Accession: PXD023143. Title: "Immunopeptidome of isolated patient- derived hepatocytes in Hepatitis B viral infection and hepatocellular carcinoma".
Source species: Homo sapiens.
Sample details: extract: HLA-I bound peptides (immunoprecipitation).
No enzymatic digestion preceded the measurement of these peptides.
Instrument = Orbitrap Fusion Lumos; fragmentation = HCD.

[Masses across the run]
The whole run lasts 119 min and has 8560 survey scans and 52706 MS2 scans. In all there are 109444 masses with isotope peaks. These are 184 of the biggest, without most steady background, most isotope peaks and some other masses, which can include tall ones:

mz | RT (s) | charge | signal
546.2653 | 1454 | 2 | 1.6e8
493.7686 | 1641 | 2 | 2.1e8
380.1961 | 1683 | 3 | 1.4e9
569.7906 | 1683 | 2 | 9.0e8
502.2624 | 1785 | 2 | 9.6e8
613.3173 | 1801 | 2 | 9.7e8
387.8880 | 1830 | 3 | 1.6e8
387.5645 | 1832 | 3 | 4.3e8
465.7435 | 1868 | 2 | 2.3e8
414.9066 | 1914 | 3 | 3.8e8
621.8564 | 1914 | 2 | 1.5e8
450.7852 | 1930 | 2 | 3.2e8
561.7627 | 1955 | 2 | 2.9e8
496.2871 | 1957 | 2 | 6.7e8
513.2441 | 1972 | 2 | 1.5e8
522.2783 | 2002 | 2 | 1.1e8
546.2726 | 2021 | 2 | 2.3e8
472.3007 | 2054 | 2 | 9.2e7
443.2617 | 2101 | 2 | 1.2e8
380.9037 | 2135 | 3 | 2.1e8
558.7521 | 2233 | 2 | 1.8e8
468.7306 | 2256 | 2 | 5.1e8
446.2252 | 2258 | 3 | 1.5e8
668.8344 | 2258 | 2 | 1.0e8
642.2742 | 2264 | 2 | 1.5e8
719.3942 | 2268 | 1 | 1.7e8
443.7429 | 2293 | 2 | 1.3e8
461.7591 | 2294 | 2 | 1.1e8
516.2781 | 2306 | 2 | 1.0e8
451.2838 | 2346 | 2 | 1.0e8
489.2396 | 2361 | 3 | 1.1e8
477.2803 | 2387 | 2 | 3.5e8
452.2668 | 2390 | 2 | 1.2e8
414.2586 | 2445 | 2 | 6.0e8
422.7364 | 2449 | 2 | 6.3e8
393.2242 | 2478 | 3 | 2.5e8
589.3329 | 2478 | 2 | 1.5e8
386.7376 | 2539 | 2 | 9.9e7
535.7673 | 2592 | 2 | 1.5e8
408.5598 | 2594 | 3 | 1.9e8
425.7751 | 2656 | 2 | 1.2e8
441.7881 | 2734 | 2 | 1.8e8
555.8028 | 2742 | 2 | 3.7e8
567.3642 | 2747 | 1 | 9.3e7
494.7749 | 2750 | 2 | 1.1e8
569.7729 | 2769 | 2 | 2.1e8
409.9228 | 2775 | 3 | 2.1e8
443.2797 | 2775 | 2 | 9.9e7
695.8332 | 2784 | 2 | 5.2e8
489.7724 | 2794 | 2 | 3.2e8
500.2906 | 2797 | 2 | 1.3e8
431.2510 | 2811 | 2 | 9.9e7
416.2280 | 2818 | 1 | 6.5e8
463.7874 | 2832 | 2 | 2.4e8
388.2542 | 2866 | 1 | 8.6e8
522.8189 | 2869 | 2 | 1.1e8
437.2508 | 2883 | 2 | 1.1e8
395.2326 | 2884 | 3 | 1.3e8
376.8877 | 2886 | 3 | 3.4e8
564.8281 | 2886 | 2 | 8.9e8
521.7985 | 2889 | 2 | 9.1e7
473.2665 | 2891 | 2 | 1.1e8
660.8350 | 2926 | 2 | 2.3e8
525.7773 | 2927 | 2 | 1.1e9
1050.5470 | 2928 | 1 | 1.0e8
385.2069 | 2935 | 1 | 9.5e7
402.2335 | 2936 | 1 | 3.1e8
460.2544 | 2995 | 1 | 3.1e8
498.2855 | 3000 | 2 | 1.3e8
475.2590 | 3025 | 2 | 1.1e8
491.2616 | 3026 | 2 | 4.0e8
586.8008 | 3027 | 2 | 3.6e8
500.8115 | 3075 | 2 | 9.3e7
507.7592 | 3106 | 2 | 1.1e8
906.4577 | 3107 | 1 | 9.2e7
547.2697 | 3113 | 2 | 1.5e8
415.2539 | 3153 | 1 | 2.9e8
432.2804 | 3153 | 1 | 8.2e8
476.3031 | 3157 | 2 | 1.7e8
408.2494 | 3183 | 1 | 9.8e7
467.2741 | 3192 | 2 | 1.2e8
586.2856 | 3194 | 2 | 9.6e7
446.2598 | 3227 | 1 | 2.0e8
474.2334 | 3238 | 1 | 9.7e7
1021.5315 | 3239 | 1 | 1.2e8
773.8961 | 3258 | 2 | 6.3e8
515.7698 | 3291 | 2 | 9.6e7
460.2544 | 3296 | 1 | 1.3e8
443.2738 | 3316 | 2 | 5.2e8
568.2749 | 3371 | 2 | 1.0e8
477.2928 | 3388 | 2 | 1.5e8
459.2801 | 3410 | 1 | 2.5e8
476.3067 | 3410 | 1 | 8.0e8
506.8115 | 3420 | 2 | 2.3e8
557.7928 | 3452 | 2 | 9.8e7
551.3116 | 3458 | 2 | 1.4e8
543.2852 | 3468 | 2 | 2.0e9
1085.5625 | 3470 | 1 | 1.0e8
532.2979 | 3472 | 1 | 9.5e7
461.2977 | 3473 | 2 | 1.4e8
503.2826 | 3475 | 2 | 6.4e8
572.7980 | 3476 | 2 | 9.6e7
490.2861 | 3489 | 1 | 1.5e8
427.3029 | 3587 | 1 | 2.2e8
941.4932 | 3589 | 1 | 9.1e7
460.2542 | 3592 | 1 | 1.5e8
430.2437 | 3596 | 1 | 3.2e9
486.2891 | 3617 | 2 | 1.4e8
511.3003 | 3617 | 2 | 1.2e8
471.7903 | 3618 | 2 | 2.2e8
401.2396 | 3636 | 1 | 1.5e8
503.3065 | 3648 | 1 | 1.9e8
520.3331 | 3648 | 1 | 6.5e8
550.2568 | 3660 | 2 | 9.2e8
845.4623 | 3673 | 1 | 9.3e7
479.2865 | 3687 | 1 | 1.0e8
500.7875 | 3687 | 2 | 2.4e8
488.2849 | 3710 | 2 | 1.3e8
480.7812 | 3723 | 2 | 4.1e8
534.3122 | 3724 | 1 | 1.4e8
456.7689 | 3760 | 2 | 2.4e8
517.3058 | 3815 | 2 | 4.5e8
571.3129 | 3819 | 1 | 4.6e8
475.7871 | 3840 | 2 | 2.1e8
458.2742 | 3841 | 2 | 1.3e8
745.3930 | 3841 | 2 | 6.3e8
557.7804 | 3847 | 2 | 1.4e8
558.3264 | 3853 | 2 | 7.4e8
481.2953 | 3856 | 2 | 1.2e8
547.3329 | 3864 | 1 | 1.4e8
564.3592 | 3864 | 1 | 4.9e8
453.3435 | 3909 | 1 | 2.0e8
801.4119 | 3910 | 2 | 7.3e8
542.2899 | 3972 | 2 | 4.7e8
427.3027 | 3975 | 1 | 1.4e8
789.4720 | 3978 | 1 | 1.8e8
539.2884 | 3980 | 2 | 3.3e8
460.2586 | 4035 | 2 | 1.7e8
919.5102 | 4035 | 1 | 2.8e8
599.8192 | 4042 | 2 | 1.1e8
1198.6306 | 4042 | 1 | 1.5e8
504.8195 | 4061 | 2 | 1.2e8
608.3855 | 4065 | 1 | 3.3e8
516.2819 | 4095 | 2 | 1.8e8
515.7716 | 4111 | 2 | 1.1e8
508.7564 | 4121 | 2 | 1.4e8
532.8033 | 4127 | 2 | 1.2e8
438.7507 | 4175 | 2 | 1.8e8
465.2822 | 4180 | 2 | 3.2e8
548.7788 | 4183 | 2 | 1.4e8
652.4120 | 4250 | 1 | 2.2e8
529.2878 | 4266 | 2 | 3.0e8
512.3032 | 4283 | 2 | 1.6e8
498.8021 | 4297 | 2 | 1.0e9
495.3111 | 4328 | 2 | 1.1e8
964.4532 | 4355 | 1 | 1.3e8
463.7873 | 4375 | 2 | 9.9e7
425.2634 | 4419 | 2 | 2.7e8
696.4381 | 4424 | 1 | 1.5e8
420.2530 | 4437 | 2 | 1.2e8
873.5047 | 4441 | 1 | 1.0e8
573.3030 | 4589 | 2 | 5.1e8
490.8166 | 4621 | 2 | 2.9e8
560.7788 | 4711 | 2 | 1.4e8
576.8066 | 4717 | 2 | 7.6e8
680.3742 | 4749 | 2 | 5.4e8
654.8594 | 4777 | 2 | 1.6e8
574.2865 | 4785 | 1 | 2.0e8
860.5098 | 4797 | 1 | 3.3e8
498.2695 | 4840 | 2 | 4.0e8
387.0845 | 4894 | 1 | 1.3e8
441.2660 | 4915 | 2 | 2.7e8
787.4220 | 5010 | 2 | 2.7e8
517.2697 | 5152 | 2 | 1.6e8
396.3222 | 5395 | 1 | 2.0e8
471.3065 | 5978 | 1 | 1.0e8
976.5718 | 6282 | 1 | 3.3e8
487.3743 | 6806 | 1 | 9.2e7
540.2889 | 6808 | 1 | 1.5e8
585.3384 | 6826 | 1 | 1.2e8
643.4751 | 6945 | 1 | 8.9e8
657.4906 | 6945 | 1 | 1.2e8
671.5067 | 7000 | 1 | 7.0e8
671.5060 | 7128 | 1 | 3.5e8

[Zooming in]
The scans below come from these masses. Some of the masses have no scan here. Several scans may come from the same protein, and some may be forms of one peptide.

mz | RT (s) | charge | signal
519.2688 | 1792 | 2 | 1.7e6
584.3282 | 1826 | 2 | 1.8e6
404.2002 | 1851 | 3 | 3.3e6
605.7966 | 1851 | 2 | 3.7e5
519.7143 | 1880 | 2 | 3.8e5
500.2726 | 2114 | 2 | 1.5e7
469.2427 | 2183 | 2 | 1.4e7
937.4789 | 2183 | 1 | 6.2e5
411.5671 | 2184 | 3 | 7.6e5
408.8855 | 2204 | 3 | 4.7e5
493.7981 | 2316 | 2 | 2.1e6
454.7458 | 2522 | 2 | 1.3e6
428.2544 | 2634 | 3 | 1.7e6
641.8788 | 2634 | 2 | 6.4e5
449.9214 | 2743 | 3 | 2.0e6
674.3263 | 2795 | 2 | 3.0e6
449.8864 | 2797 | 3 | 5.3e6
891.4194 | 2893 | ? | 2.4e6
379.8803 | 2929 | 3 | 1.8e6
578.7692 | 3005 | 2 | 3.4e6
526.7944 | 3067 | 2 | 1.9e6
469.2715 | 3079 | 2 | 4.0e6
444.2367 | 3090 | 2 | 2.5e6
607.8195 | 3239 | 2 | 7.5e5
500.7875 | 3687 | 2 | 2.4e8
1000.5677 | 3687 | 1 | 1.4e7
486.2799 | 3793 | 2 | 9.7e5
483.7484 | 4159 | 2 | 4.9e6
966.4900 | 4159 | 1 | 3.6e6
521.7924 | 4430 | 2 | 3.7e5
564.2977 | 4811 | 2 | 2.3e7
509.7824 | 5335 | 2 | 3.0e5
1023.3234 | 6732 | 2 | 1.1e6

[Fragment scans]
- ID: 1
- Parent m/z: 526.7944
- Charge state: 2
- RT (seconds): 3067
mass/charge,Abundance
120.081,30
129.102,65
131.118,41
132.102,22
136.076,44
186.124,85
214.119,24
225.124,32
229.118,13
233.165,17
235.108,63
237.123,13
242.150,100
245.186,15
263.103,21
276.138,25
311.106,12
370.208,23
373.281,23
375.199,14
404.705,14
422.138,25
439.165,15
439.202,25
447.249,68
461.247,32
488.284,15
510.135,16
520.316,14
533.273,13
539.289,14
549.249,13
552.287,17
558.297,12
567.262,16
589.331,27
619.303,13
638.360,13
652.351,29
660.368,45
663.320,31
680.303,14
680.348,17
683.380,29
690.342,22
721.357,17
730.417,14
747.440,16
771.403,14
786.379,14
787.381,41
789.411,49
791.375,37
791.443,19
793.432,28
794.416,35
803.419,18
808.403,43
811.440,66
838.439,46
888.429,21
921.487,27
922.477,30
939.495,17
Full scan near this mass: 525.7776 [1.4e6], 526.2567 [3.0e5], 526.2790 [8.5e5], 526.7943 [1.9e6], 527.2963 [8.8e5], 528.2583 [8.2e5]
Proposed sequence: IQQYM(+15.99)KII
Est. probability: 99%
Runners-up: none found
Peaks accounted for:
132.102,y(1) +I
245.186,y(2) +I
373.281,y(3) +K
520.316,y(4) +M(+15.99)
683.380,y(5) +Y
811.440,y(6) +Q
939.495,y(7) +Q
242.150,b(2) +IQ
370.208,b(3) +Q
533.273,b(4) +Y
680.303,b(5) +M(+15.99)
808.403,b(6) +K
404.705,b(6)^2
921.487,b(7) +I
461.247,b(7)^2
747.440,y(6)-CH4SO
794.416,y(6)-NH3
922.477,y(7)-NH3
225.124,b(2)-NH3
791.375,b(6)-NH3
439.165,int. QYM(+15.99)
439.202,int. YM(+15.99)K
552.287,int. YM(+15.99)KI
567.262,int. QYM(+15.99)K
136.076,imm. Y

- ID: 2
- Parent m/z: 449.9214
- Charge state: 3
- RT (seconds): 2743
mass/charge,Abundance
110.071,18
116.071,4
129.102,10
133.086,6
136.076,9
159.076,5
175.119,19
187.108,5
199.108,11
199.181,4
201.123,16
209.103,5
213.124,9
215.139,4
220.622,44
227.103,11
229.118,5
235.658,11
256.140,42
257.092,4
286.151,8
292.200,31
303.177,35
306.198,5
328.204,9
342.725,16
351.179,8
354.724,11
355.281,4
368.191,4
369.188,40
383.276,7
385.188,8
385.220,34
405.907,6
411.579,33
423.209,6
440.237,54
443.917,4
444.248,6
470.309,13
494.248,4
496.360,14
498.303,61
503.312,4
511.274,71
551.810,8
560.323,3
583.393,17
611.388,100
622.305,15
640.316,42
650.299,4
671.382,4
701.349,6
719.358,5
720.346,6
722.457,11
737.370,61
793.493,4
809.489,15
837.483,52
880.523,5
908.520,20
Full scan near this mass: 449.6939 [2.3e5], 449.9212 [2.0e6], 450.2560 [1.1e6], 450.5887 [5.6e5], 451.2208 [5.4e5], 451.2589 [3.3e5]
Proposed sequence: DLRILPEAHQR
Est. probability: 99%
Runners-up: none found
Peaks accounted for:
175.119,y(1) +R
303.177,y(2) +Q
440.237,y(3) +H
220.622,y(3)^2
511.274,y(4) +A
256.140,y(4)^2
640.316,y(5) +E
737.370,y(6) +P
369.188,y(6)^2
560.323,y(9)^2 +RIL
411.579,y(10)^3 +L
229.118,b(2) +DL
385.220,b(3) +R
498.303,b(4) +I
611.388,b(5) +L
306.198,b(5)^2
354.724,b(6)^2 +P
837.483,b(7) +E
908.520,b(8) +A
286.151,y(2)-NH3
423.209,y(3)-NH3
494.248,y(4)-NH3
622.305,y(5)-H2O
719.358,y(6)-H2O
720.346,y(6)-NH3
551.810,y(9)-NH3^2
368.191,b(3)-NH3
201.123,a(2)
470.309,a(4)
583.393,a(5)
809.489,a(7)
880.523,a(8)
443.917,parent-H2O^3
444.248,parent-NH3^3
199.108,int. PE-CO
209.103,int. AH
227.103,int. PE
383.276,int. LRI
496.360,int. LRIL
110.071,imm. H

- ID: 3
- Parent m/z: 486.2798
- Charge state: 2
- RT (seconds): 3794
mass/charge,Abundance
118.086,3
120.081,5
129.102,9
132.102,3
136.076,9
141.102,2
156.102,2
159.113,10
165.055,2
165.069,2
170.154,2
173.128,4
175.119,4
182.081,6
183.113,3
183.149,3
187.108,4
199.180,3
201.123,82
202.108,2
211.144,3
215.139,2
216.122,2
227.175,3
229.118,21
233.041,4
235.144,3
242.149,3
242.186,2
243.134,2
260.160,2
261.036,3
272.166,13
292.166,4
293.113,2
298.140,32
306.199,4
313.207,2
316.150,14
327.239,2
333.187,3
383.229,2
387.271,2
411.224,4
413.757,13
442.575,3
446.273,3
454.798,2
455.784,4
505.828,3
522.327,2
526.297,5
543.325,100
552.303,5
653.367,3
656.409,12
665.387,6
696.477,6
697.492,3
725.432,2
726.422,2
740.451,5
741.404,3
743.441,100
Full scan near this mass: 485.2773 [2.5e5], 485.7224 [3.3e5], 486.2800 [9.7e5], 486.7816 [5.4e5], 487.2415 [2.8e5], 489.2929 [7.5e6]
Proposed sequence: DISLPLSAR
Est. probability: 95%
Runners-up: none found
Peaks accounted for:
175.119,y(1) +R
333.187,y(3) +SA
446.273,y(4) +L
543.325,y(5) +P
272.166,y(5)^2
656.409,y(6) +L
743.441,y(7) +S
229.118,b(2) +DI
316.150,b(3) +S
725.432,y(7)-H2O
298.140,b(3)-H2O
411.224,b(4)-H2O
201.123,a(2)
183.149,int. LP-CO
211.144,int. LP

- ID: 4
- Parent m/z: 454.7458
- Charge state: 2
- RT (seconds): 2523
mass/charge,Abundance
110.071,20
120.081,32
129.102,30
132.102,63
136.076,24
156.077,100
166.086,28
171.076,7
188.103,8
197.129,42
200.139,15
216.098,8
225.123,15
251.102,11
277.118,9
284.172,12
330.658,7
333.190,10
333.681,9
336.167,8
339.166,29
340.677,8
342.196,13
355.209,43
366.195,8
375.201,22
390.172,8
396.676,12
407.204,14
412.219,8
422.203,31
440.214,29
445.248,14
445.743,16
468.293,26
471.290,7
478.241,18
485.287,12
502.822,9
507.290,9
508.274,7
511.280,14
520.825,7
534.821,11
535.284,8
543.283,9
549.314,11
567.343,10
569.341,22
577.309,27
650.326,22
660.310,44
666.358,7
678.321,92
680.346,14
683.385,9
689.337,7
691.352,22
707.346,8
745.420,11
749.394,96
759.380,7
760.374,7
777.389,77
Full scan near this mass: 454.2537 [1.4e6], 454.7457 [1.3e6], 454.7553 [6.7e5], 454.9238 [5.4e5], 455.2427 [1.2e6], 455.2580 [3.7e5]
Proposed sequence: YSRPSSVI
Est. probability: 85%
Runners-up: none found
Peaks accounted for:
132.102,y(1) +I
745.420,y(7)
251.102,b(2) +YS
407.204,b(3) +R
678.321,b(6) +PSS
777.389,b(7) +V
660.310,b(6)-H2O
330.658,b(6)-H2O^2
759.380,b(7)-H2O
650.326,a(6)
749.394,a(7)
445.743,parent-H2O^2
136.076,imm. Y

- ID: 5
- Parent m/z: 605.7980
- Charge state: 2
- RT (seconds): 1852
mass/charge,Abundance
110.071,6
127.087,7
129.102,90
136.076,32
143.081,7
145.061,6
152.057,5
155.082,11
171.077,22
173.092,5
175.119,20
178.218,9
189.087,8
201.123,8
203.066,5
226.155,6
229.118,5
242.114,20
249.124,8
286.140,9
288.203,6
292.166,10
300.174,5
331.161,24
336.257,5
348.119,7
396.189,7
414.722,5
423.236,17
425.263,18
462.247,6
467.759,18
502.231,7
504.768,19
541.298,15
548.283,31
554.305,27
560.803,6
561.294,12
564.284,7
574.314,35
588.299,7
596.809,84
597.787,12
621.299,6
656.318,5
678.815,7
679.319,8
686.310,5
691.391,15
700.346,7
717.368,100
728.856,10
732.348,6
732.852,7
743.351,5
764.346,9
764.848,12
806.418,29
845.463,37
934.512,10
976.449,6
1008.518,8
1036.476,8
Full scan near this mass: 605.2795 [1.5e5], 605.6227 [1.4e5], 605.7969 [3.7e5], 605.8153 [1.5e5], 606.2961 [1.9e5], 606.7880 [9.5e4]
Proposed sequence: DSYKYEHLR
Est. probability: 99%
Runners-up: none found
Peaks accounted for:
175.119,y(1) +R
288.203,y(2) +L
425.263,y(3) +H
554.305,y(4) +E
717.368,y(5) +Y
845.463,y(6) +K
423.236,y(6)^2
1008.518,y(7) +Y
504.768,y(7)^2
548.283,y(8)^2 +S
203.066,b(2) +DS
1036.476,b(8)
700.346,y(5)-NH3
414.722,y(6)-NH3^2
348.119,b(3)-H2O
110.071,imm. H
136.076,imm. Y

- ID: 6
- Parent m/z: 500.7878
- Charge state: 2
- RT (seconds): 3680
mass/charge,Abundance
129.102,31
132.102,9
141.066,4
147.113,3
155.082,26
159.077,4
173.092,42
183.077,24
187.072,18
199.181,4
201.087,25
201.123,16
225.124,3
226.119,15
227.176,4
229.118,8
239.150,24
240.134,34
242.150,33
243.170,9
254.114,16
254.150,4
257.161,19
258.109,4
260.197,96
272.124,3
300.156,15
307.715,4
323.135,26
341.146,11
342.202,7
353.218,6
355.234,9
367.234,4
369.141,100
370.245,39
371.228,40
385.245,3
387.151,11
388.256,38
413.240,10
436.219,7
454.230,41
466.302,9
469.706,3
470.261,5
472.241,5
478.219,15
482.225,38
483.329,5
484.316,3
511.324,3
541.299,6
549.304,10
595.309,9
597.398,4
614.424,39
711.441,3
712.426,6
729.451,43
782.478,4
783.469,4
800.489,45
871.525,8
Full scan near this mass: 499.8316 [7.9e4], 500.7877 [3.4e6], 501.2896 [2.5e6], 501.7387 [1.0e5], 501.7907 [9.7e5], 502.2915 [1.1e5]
Proposed sequence: EAADIIQKL
Est. probability: 99%
Runners-up: none found
Peaks accounted for:
132.102,y(1) +L
260.197,y(2) +K
388.256,y(3) +Q
614.424,y(5) +II
307.715,y(5)^2
729.451,y(6) +D
800.489,y(7) +A
871.525,y(8) +A
201.087,b(2) +EA
272.124,b(3) +A
387.151,b(4) +D
243.170,y(2)-NH3
370.245,y(3)-H2O
371.228,y(3)-NH3
483.329,y(4)-H2O
484.316,y(4)-NH3
597.398,y(5)-NH3
711.441,y(6)-H2O
712.426,y(6)-NH3
782.478,y(7)-H2O
783.469,y(7)-NH3
183.077,b(2)-H2O
254.114,b(3)-H2O
369.141,b(4)-H2O
482.225,b(5)-H2O
595.309,b(6)-H2O
173.092,a(2)
159.077,int. AD-CO
187.072,int. AD
199.181,int. II-CO
201.123,int. DI-CO
227.176,int. II
229.118,int. DI
242.150,int. IQ
257.161,int. QK
258.109,int. AAD
300.156,int. ADI
342.202,int. DII
355.234,int. IIQ
413.240,int. ADII
470.261,int. DIIQ

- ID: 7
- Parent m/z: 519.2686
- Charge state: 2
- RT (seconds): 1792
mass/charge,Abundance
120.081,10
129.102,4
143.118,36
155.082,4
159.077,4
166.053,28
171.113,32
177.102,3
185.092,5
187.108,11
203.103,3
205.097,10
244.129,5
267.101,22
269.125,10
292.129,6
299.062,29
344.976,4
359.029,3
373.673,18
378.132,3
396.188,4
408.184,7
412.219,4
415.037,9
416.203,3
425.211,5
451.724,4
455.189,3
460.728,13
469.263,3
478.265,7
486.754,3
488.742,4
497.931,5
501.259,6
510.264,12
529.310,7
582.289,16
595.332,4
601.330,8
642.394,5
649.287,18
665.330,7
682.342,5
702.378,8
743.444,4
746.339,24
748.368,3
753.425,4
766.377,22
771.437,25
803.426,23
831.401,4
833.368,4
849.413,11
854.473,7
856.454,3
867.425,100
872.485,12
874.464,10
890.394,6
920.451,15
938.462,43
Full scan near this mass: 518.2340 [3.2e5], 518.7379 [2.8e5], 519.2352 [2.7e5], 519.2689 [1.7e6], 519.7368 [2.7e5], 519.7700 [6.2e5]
Proposed sequence: VATTRIETM(+15.99)
Est. probability: 99%
Runners-up: none found
Peaks accounted for:
166.053,y(1) +M(+15.99)
267.101,y(2) +T
665.330,y(5) +RIE
766.377,y(6) +T
867.425,y(7) +T
938.462,y(8) +A
171.113,b(2) +VA
529.310,b(5) +TTR
642.394,b(6) +I
771.437,b(7) +E
872.485,b(8) +T
203.103,y(2)-CH4SO
378.132,y(3)-H2O
601.330,y(5)-CH4SO
702.378,y(6)-CH4SO
748.368,y(6)-H2O
803.426,y(7)-CH4SO
849.413,y(7)-H2O
425.211,y(7)-H2O^2
874.464,y(8)-CH4SO
920.451,y(8)-H2O
460.728,y(8)-H2O^2
753.425,b(7)-H2O
854.473,b(8)-H2O
143.118,a(2)
743.444,a(7)
510.264,parent-H2O^2

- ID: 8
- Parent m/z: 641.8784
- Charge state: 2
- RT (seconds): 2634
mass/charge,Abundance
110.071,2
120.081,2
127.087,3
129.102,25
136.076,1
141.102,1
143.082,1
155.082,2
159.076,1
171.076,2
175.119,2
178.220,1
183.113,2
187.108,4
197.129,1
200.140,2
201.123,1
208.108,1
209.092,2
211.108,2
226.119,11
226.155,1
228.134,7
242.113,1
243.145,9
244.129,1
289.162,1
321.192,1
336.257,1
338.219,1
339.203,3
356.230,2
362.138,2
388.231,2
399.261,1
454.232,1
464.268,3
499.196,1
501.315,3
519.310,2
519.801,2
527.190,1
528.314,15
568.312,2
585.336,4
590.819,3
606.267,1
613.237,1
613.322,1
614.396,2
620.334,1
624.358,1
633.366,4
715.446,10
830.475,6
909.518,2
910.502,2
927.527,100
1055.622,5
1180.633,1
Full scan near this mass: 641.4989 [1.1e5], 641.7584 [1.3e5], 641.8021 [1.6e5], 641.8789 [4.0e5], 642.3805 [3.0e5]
Proposed sequence: INKPDTLLVNR
Est. probability: 99%
Runners-up: none found
Peaks accounted for:
175.119,y(1) +R
289.162,y(2) +N
388.231,y(3) +V
501.315,y(4) +L
614.396,y(5) +L
715.446,y(6) +T
830.475,y(7) +D
927.527,y(8) +P
464.268,y(8)^2
1055.622,y(9) +K
528.314,y(9)^2
585.336,y(10)^2 +N
228.134,b(2) +IN
356.230,b(3) +K
568.312,b(5) +PD
909.518,y(8)-H2O
910.502,y(8)-NH3
519.310,y(9)-H2O^2
519.801,y(9)-NH3^2
211.108,b(2)-NH3
338.219,b(3)-H2O
339.203,b(3)-NH3
200.140,a(2)
633.366,parent-NH3^2
226.155,int. KP
243.145,int. NK

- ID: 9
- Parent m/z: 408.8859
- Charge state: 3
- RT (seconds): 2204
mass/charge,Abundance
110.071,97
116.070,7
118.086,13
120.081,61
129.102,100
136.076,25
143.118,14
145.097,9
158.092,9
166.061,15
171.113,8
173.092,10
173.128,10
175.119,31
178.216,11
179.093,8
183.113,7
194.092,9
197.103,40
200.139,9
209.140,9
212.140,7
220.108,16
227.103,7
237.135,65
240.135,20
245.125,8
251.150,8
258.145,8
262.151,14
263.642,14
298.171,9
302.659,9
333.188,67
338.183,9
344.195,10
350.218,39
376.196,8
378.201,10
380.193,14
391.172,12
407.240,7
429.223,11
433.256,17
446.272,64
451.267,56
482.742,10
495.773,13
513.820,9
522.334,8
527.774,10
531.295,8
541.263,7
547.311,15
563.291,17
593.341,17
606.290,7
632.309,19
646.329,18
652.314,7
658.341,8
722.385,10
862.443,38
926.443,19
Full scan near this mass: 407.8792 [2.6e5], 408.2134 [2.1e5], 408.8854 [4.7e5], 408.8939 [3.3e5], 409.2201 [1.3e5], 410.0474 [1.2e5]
Proposed sequence: VAKGM(+15.99)EFLASR
Est. probability: 99%
Runners-up: none found
Peaks accounted for:
175.119,y(1) +R
262.151,y(2) +S
333.188,y(3) +A
446.272,y(4) +L
593.341,y(5) +F
722.385,y(6) +E
926.443,y(8) +GM(+15.99)
527.774,y(9)^2 +K
563.291,y(10)^2 +A
171.113,b(2) +VA
632.309,b(6)
158.092,y(1)-NH3
245.125,y(2)-NH3
862.443,y(8)-CH4SO
495.773,y(9)-CH4SO^2
531.295,y(10)-CH4SO^2
143.118,a(2)
120.081,imm. F

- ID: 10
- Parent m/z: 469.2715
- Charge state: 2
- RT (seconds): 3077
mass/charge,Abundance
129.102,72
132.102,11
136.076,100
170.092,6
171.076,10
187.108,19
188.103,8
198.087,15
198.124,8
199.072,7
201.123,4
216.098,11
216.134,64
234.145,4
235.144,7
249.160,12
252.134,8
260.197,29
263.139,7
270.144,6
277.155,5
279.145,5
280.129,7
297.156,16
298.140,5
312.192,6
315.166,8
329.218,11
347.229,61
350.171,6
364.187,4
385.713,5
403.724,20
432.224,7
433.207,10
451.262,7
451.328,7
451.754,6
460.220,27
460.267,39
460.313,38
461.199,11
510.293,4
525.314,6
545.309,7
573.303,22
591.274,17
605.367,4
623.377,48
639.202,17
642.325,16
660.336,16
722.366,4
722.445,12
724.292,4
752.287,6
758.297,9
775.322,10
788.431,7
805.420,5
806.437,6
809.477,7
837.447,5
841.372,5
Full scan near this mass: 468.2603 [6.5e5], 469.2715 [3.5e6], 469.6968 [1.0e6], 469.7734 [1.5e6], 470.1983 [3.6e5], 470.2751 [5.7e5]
Proposed sequence: QSVYISKI
Est. probability: 99%
Runners-up: none found
Peaks accounted for:
132.102,y(1) +I
260.197,y(2) +K
347.229,y(3) +S
460.313,y(4) +I
623.377,y(5) +Y
312.192,y(5)^2
722.445,y(6) +V
809.477,y(7) +S
216.098,b(2) +QS
315.166,b(3) +V
806.437,b(7)
403.724,b(7)^2
329.218,y(3)-H2O
605.367,y(5)-H2O
198.087,b(2)-H2O
199.072,b(2)-NH3
297.156,b(3)-H2O
298.140,b(3)-NH3
460.220,b(4)-H2O
461.199,b(4)-NH3
573.303,b(5)-H2O
660.336,b(6)-H2O
788.431,b(7)-H2O
188.103,a(2)
460.267,parent-H2O^2
187.108,int. SV
198.124,int. SK-H2O
201.123,int. IS
216.134,int. SK
235.144,int. VY-CO
249.160,int. YI-CO
263.139,int. VY
277.155,int. YI
350.171,int. SVY
364.187,int. YIS
136.076,imm. Y

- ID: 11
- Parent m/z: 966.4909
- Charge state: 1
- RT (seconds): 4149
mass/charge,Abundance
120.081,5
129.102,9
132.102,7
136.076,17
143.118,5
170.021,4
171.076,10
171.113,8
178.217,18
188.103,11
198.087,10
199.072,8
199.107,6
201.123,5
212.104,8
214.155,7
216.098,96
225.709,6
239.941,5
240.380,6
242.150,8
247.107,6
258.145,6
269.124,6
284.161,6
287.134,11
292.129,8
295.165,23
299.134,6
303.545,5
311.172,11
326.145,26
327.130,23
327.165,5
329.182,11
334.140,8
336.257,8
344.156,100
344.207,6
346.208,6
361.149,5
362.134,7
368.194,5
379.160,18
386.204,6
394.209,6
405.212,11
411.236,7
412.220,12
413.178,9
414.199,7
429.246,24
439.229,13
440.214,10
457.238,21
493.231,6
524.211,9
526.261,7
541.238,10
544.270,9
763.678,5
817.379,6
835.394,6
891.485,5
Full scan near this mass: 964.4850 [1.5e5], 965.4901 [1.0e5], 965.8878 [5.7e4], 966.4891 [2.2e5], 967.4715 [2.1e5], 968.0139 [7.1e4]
Proposed sequence: NTAGISQYL
Est. probability: 98%
Runners-up: none found
Peaks accounted for:
132.102,y(1) +L
295.165,y(2) +Y
216.098,b(2) +NT
287.134,b(3) +A
344.156,b(4) +G
457.238,b(5) +I
544.270,b(6) +S
835.394,b(8) +QY
405.212,y(3)-H2O
493.231,y(4)-NH3
326.145,b(4)-H2O
327.130,b(4)-NH3
439.229,b(5)-H2O
440.214,b(5)-NH3
526.261,b(6)-H2O
817.379,b(8)-H2O
188.103,a(2)
429.246,a(5)
143.118,int. GI-CO
171.113,int. GI
201.123,int. IS
242.150,int. AGI
258.145,int. GIS
292.129,int. QY
311.172,int. ISQ-H2O
329.182,int. ISQ
361.149,int. SQY-H2O
379.160,int. SQY
386.204,int. GISQ
136.076,imm. Y

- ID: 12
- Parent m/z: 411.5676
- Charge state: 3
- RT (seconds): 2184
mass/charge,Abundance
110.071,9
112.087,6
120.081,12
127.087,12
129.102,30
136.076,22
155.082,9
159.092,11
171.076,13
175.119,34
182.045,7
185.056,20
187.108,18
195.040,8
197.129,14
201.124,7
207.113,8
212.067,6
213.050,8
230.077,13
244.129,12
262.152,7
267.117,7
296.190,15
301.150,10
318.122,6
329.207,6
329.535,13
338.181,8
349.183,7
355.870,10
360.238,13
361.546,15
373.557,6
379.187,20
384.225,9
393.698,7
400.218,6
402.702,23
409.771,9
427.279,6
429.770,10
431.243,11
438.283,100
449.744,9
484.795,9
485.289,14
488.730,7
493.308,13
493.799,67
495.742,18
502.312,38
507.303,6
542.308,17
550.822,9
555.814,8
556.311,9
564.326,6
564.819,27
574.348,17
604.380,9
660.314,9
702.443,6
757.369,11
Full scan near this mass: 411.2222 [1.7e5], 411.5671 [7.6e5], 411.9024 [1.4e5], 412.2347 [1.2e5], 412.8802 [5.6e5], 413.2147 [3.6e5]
Proposed sequence: DNQGVKFLRR
Est. probability: 99%
Runners-up: none found
Peaks accounted for:
175.119,y(1) +R
296.190,y(4)^2 +FLR
360.238,y(5)^2 +K
409.771,y(6)^2 +V
438.283,y(7)^2 +G
502.312,y(8)^2 +Q
230.077,b(2) +DN
427.279,y(3)-NH3
574.348,y(4)-NH3
702.443,y(5)-NH3
429.770,y(7)-NH3^2
493.799,y(8)-NH3^2
550.822,y(9)-NH3^2
212.067,b(2)-H2O
213.050,b(2)-NH3
112.087,imm. R-NH3
120.081,imm. F

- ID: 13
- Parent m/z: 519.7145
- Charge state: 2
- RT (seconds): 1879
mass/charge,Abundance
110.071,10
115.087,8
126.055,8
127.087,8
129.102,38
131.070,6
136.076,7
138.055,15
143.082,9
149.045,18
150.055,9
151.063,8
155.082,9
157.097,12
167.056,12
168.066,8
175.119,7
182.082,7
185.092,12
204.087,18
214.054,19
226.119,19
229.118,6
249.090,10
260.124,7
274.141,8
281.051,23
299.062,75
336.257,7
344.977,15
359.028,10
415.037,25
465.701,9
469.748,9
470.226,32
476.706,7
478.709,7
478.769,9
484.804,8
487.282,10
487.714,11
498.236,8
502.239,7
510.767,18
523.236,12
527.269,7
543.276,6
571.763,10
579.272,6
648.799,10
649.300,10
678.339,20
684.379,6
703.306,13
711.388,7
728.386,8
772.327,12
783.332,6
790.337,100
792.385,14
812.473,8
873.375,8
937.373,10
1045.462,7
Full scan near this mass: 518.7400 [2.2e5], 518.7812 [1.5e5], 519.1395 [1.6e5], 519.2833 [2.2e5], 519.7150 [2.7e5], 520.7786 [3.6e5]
Proposed sequence: TM(+15.99)SYRDSY
Est. probability: 80%
Runners-up: none found
Peaks accounted for:
182.082,y(1) +Y
703.306,y(5)
790.337,y(6) +S
937.373,y(7) +M(+15.99)
249.090,b(2) +TM(+15.99)
772.327,y(6)-H2O
873.375,y(7)-CH4SO
185.092,b(2)-CH4SO
487.714,parent-CH4SO^2
136.076,imm. Y

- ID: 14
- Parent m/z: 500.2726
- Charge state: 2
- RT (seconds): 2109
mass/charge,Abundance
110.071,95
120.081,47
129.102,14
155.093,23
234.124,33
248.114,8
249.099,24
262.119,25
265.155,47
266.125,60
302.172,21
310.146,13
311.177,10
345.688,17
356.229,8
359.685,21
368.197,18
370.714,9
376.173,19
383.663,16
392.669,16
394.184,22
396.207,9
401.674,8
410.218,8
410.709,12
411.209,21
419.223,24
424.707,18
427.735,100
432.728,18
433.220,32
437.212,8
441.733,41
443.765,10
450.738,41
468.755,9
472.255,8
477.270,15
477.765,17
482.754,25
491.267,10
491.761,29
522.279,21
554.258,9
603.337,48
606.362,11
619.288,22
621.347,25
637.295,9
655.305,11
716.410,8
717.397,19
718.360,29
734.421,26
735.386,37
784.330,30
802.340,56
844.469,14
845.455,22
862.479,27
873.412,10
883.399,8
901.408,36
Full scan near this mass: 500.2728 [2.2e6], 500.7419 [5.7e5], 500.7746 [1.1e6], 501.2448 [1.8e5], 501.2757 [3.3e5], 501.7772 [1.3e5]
Proposed sequence: HQQKVNFV
Est. probability: 99%
Runners-up: none found
Peaks accounted for:
265.155,y(2) +FV
606.362,y(5) +KVN
734.421,y(6) +Q
862.479,y(7) +Q
266.125,b(2) +HQ
394.184,b(3) +Q
522.279,b(4) +K
621.347,b(5) +V
311.177,b(5)^2
735.386,b(6) +N
368.197,b(6)^2
441.733,b(7)^2 +F
717.397,y(6)-NH3
845.455,y(7)-NH3
248.114,b(2)-H2O
249.099,b(2)-NH3
376.173,b(3)-H2O
603.337,b(5)-H2O
302.172,b(5)-H2O^2
718.360,b(6)-NH3
359.685,b(6)-NH3^2
432.728,b(7)-H2O^2
433.220,b(7)-NH3^2
491.267,parent-H2O^2
491.761,parent-NH3^2
234.124,int. NF-CO
262.119,int. NF
356.229,int. QKV
110.071,imm. H
120.081,imm. F

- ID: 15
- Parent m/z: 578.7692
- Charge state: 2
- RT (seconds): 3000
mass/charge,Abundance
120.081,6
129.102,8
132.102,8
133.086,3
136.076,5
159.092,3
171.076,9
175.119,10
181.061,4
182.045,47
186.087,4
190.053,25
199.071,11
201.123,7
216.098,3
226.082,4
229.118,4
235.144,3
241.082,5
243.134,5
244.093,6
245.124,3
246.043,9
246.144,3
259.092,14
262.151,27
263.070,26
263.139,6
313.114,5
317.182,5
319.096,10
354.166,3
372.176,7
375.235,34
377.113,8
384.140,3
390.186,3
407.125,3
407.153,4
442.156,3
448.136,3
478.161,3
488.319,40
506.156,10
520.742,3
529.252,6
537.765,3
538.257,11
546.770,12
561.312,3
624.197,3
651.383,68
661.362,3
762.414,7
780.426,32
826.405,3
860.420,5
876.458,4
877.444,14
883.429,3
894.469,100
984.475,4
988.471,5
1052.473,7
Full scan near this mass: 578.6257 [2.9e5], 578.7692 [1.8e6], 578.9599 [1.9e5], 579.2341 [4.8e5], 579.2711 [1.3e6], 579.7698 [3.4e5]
Proposed sequence: DM(+15.99)NEYLLSR
Est. probability: 99%
Runners-up: none found
Peaks accounted for:
175.119,y(1) +R
262.151,y(2) +S
375.235,y(3) +L
488.319,y(4) +L
651.383,y(5) +Y
780.426,y(6) +E
894.469,y(7) +N
263.070,b(2) +DM(+15.99)
377.113,b(3) +N
506.156,b(4) +E
245.124,y(2)-NH3
762.414,y(6)-H2O
876.458,y(7)-H2O
877.444,y(7)-NH3
199.071,b(2)-CH4SO
313.114,b(3)-CH4SO
442.156,b(4)-CH4SO
478.161,a(4)
546.770,parent-CH4SO^2
201.123,int. LS
216.098,int. NE-CO
226.082,int. NE-H2O
244.093,int. NE
407.153,int. NEY
136.076,imm. Y

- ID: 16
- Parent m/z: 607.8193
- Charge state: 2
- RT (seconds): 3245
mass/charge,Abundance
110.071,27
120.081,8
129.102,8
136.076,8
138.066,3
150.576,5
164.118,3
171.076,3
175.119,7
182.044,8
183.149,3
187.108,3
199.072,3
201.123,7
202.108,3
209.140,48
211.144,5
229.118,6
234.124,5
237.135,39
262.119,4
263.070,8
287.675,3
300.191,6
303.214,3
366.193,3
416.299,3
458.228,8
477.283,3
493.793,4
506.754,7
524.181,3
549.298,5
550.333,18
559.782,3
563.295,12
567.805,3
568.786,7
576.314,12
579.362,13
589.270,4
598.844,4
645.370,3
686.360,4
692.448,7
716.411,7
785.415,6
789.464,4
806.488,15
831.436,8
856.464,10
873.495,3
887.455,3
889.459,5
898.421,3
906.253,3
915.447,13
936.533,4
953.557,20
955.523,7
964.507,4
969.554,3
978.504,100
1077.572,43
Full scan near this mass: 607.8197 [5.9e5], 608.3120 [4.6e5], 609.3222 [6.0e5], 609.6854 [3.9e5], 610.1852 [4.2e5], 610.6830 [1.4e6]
Proposed sequence: HVFDRPYPLA
Est. probability: 99%
Runners-up: none found
Peaks accounted for:
300.191,y(3) +PLA
716.411,y(6) +RPY
831.436,y(7) +D
978.504,y(8) +F
1077.572,y(9) +V
237.135,b(2) +HV
915.447,b(7)
458.228,b(7)^2
506.754,b(8)^2 +P
563.295,b(9)^2 +L
366.193,b(3)-H2O
898.421,b(7)-NH3
209.140,a(2)
887.455,a(7)
183.149,int. PL-CO
211.144,int. PL
110.071,imm. H
120.081,imm. F
136.076,imm. Y

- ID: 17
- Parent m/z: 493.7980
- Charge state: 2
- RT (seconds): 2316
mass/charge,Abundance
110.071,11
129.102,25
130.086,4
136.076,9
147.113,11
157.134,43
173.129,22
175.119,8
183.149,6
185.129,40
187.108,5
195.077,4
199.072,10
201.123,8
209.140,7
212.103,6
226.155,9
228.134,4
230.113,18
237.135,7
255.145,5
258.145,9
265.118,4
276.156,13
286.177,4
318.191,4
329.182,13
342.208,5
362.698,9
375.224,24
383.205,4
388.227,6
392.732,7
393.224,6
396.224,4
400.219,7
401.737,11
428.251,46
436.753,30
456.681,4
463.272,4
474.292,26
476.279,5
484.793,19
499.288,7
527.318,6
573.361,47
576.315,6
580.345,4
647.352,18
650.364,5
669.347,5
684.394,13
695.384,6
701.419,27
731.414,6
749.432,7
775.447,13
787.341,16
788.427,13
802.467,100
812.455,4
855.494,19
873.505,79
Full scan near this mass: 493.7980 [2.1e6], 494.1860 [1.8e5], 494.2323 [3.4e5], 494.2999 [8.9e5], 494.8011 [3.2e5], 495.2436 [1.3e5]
Proposed sequence: IATQVVVEK
Est. probability: 99%
Runners-up: none found
Peaks accounted for:
147.113,y(1) +K
276.156,y(2) +E
375.224,y(3) +V
474.292,y(4) +V
573.361,y(5) +V
701.419,y(6) +Q
802.467,y(7) +T
401.737,y(7)^2
873.505,y(8) +A
185.129,b(2) +IA
286.177,b(3) +T
129.102,y(1)-H2O
130.086,y(1)-NH3
258.145,y(2)-H2O
684.394,y(6)-NH3
342.208,y(6)-H2O^2
392.732,y(7)-H2O^2
393.224,y(7)-NH3^2
855.494,y(8)-H2O
428.251,y(8)-H2O^2
396.224,b(4)-H2O
157.134,a(2)
484.793,parent-H2O^2
212.103,int. TQ-H2O
228.134,int. QV
230.113,int. TQ
329.182,int. TQV
400.219,int. ATQV

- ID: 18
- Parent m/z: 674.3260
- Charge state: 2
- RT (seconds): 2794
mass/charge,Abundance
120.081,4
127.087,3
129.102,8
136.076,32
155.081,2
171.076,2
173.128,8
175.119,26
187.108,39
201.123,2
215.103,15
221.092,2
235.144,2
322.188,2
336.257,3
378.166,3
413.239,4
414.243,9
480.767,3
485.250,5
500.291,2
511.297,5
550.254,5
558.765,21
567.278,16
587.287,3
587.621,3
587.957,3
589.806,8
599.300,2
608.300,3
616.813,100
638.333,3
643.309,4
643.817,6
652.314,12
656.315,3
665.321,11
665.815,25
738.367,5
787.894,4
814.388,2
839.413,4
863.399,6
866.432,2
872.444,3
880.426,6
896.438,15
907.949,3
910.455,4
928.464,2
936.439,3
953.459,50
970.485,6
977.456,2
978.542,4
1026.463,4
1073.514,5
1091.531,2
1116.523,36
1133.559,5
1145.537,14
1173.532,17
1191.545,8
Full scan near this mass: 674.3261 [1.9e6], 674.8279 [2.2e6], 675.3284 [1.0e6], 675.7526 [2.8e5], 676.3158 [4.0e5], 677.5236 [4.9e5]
Proposed sequence: DVYGGTNRYFR
Est. probability: 99%
Runners-up: none found
Peaks accounted for:
175.119,y(1) +R
322.188,y(2) +F
485.250,y(3) +Y
970.485,y(8)
1133.559,y(9) +Y
567.278,y(9)^2
616.813,y(10)^2 +V
215.103,b(2) +DV
378.166,b(3) +Y
863.399,b(8)
1026.463,b(9) +Y
1173.532,b(10) +F
738.367,y(5)-NH3
839.413,y(6)-NH3
896.438,y(7)-NH3
953.459,y(8)-NH3
1116.523,y(9)-NH3
558.765,y(9)-NH3^2
608.300,y(10)-NH3^2
187.108,a(2)
1145.537,a(10)
665.321,parent-H2O^2
665.815,parent-NH3^2
221.092,int. YG
120.081,imm. F
136.076,imm. Y

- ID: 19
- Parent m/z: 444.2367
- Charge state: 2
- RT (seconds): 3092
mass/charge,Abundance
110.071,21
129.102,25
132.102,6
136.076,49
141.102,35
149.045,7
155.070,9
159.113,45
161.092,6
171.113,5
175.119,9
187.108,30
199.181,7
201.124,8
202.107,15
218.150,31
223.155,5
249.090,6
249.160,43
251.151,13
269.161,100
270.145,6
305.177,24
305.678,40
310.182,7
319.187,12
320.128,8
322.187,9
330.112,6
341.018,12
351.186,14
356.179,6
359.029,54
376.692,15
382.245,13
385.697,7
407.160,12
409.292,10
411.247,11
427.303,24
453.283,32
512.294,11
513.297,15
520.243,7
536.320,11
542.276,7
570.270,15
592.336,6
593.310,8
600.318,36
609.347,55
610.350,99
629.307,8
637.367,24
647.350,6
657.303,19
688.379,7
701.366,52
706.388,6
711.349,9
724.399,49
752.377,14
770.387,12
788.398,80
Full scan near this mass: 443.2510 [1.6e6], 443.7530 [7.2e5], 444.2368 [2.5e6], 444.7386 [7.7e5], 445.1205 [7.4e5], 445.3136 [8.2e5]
Proposed sequence: VSTM(+15.99)ALHI
Est. probability: 99%
Runners-up: none found
Peaks accounted for:
132.102,y(1) +I
269.161,y(2) +H
382.245,y(3) +L
453.283,y(4) +A
600.318,y(5) +M(+15.99)
701.366,y(6) +T
351.186,y(6)^2
788.398,y(7) +S
187.108,b(2) +VS
251.151,y(2)-H2O
536.320,y(5)-CH4SO
637.367,y(6)-CH4SO
319.187,y(6)-CH4SO^2
724.399,y(7)-CH4SO
770.387,y(7)-H2O
385.697,y(7)-H2O^2
270.145,b(3)-H2O
159.113,a(2)
320.128,int. TM(+15.99)A
322.187,int. ALH
407.160,int. STM(+15.99)A
110.071,imm. H

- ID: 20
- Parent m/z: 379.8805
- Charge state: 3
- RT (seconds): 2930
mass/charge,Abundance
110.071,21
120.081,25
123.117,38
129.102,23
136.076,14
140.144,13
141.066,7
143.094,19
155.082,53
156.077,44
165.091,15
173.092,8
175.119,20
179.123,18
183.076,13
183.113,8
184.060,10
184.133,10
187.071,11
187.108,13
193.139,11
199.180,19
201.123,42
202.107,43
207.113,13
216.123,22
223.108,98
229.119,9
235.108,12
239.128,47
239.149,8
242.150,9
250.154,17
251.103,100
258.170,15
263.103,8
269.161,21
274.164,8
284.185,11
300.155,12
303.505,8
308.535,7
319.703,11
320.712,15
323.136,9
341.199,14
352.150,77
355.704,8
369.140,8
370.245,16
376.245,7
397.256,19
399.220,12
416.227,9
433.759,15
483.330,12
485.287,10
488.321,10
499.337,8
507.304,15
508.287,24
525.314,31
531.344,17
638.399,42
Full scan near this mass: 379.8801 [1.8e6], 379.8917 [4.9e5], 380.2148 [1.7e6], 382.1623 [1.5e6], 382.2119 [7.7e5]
Against scan 6, the neutral mass is about 137.06 Da heavier. Shifted by that mass, divided by the ion's charge: that scan's y(1) to 269.161 (y(2) here), y(2) to 397.256 (y(3) here), y(3) to 525.314 (y(4) here), y(5)^2 to 376.245 (y(6)^2 here).
Proposed sequence: EAADIIQKLH
Est. probability: 99%
Runners-up: none found
Peaks accounted for:
156.077,y(1) +H
269.161,y(2) +L
397.256,y(3) +K
525.314,y(4) +Q
638.399,y(5) +I
319.703,y(5)^2
376.245,y(6)^2 +I
433.759,y(7)^2 +D
507.304,y(4)-H2O
508.287,y(4)-NH3
183.076,b(2)-H2O
369.140,b(4)-H2O
173.092,a(2)
300.155,int. ADI
370.245,int. IQK
483.330,int. IIQK
110.071,imm. H

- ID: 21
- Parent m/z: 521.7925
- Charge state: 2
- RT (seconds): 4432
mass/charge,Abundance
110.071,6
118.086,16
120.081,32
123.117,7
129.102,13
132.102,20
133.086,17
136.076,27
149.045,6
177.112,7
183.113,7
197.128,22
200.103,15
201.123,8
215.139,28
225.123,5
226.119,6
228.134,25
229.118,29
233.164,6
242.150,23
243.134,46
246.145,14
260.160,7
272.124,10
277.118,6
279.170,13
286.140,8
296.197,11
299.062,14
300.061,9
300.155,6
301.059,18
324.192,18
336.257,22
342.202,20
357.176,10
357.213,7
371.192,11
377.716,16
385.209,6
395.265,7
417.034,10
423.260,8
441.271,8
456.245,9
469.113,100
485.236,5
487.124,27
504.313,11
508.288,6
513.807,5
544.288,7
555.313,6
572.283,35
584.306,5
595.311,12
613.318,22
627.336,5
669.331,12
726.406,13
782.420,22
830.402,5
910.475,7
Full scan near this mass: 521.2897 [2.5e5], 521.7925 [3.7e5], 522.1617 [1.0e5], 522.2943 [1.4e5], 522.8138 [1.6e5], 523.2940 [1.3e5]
Proposed sequence: EIVVGDIAQV
Est. probability: 99%
Runners-up: none found
Peaks accounted for:
118.086,y(1) +V
246.145,y(2) +Q
243.134,b(2) +EI
342.202,b(3) +V
441.271,b(4) +V
613.318,b(6) +GD
726.406,b(7) +I
228.134,y(2)-H2O
229.118,y(2)-NH3
300.155,y(3)-NH3
584.306,y(6)-H2O
225.123,b(2)-H2O
324.192,b(3)-H2O
423.260,b(4)-H2O
595.311,b(6)-H2O
215.139,a(2)
272.124,int. VGD
286.140,int. GDI
357.176,int. GDIA
371.192,int. VVGD
385.209,int. VGDI

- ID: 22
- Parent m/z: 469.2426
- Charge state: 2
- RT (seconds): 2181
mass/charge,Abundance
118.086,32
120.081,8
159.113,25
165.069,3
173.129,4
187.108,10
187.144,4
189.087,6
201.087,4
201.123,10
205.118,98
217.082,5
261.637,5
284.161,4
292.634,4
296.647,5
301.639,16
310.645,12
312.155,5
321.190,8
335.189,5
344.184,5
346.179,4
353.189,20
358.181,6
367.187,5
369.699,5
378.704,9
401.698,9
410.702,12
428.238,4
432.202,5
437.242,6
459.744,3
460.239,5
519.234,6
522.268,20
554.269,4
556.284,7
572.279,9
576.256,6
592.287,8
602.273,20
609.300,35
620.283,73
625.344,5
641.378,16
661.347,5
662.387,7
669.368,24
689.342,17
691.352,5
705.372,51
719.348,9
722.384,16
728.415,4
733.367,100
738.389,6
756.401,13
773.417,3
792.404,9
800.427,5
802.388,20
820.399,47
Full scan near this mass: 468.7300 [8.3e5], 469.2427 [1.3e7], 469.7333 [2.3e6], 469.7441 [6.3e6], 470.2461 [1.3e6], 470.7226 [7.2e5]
Proposed sequence: M(+15.99)QRSTLSV
Est. probability: 99%
Runners-up: none found
Peaks accounted for:
118.086,y(1) +V
205.118,y(2) +S
662.387,y(6)
432.202,b(3) +M(+15.99)QR
519.234,b(4) +S
620.283,b(5) +T
310.645,b(5)^2
733.367,b(6) +L
367.187,b(6)^2
820.399,b(7) +S
410.702,b(7)^2
187.108,y(2)-H2O
773.417,y(7)-NH3
556.284,b(5)-CH4SO
602.273,b(5)-H2O
301.639,b(5)-H2O^2
669.368,b(6)-CH4SO
358.181,b(6)-H2O^2
756.401,b(7)-CH4SO
802.388,b(7)-H2O
401.698,b(7)-H2O^2
592.287,a(5)
705.372,a(6)
792.404,a(7)
437.242,parent-CH4SO^2
460.239,parent-H2O^2
173.129,int. LS-CO
189.087,int. ST
201.123,int. LS

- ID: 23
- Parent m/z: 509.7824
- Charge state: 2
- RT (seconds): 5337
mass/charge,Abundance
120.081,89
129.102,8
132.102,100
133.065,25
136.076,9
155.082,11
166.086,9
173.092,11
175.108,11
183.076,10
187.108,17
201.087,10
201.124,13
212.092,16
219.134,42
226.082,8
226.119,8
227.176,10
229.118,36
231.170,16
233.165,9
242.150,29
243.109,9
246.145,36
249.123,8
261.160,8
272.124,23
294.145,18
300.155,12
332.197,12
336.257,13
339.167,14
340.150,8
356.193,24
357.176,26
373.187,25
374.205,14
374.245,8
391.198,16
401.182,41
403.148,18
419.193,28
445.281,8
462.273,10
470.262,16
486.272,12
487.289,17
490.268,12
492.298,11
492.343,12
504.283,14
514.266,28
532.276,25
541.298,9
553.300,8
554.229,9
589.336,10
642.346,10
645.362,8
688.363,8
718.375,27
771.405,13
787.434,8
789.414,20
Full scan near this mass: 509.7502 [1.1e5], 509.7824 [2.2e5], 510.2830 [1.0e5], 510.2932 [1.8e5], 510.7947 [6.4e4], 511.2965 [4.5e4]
Proposed sequence: EAAFILQNL
Est. probability: 99%
Runners-up: none found
Peaks accounted for:
132.102,y(1) +L
246.145,y(2) +N
374.205,y(3) +Q
487.289,y(4) +L
201.087,b(2) +EA
272.124,b(3) +A
419.193,b(4) +F
532.276,b(5) +I
645.362,b(6) +L
229.118,y(2)-NH3
356.193,y(3)-H2O
357.176,y(3)-NH3
470.262,y(4)-NH3
183.076,b(2)-H2O
401.182,b(4)-H2O
514.266,b(5)-H2O
173.092,a(2)
391.198,a(4)
504.283,a(5)
227.176,int. IL
233.165,int. FI-CO
242.150,int. LQ
243.109,int. QN
261.160,int. FI
332.197,int. AFI
374.245,int. FIL
445.281,int. AFIL
120.081,imm. F

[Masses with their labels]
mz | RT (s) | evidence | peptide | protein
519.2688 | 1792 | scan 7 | VATTRIETM(+15.99) | VARS1
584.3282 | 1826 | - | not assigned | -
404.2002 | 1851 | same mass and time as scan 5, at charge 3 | DSYKYEHLR | FLT4
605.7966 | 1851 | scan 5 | DSYKYEHLR | FLT4
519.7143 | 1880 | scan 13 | TM(+15.99)SYRDSY (uncertain) | PREX1, if the peptide is right
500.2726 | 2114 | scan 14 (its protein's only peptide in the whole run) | HQQKVNFV | FLI1 (rests on one peptide)
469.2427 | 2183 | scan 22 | M(+15.99)QRSTLSV | PREX1
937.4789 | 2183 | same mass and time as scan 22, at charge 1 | M(+15.99)QRSTLSV | PREX1
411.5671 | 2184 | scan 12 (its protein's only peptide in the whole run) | DNQGVKFLRR | DGKH (or a close relative) (rests on one peptide)
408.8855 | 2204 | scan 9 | VAKGM(+15.99)EFLASR | KDR
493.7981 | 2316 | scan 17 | IATQVVVEK | VARS1
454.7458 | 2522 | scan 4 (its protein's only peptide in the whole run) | YSRPSSVI | NUAK1 (rests on one peptide)
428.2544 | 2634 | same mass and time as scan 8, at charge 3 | INKPDTLLVNR | FLT4
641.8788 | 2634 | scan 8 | INKPDTLLVNR | FLT4
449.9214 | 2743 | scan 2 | DLRILPEAHQR | VARS1
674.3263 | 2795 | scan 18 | DVYGGTNRYFR | CTH
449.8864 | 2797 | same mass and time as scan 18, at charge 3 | DVYGGTNRYFR | CTH
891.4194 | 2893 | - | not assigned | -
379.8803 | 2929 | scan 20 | EAADIIQKLH | EXOC5
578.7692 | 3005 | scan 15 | DM(+15.99)NEYLLSR | PDIK1L
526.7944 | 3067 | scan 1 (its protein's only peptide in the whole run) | IQQYM(+15.99)KII | HSPA4 (rests on one peptide)
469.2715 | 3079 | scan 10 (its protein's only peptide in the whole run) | QSVYISKI | XRCC6 (rests on one peptide)
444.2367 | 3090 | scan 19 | VSTM(+15.99)ALHI | FLT4
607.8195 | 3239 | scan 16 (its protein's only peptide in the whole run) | HVFDRPYPLA | CUEDC1 (rests on one peptide)
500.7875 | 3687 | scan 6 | EAADIIQKL | EXOC5
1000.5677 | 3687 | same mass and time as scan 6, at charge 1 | EAADIIQKL | EXOC5
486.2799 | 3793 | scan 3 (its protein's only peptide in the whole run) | DISLPLSAR | AMOT (rests on one peptide)
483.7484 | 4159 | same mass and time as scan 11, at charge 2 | NTAGISQYL | KDR
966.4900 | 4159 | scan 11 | NTAGISQYL | KDR
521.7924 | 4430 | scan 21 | EIVVGDIAQV | ATP2B4 (or a close relative)
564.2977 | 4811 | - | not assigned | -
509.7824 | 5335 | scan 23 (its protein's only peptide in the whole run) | EAAFILQNL | RTTN (rests on one peptide)
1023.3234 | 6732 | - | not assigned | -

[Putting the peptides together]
- Scans 2, 7 and 17: 3 peptides of Valine--tRNA ligase (VARS1, P26640). These scans cover residues 386-394, 533-541 and 697-707 of its 1264 residues.
- Scans 5, 8 and 19: 3 peptides of Vascular endothelial growth factor receptor 3 (FLT4, P35916). These scans cover residues 140-150, 581-589 and 1202-1209 of its 1363 residues.
- Scans 6 and 20: 2 peptides of Exocyst complex component 5 (EXOC5, O00471). These scans cover residues 158-167 of its 708 residues.
- Scans 9 and 11: 2 peptides of Vascular endothelial growth factor receptor 2 (KDR, P35968). These scans cover residues 1012-1022 and 1216-1224 of its 1356 residues.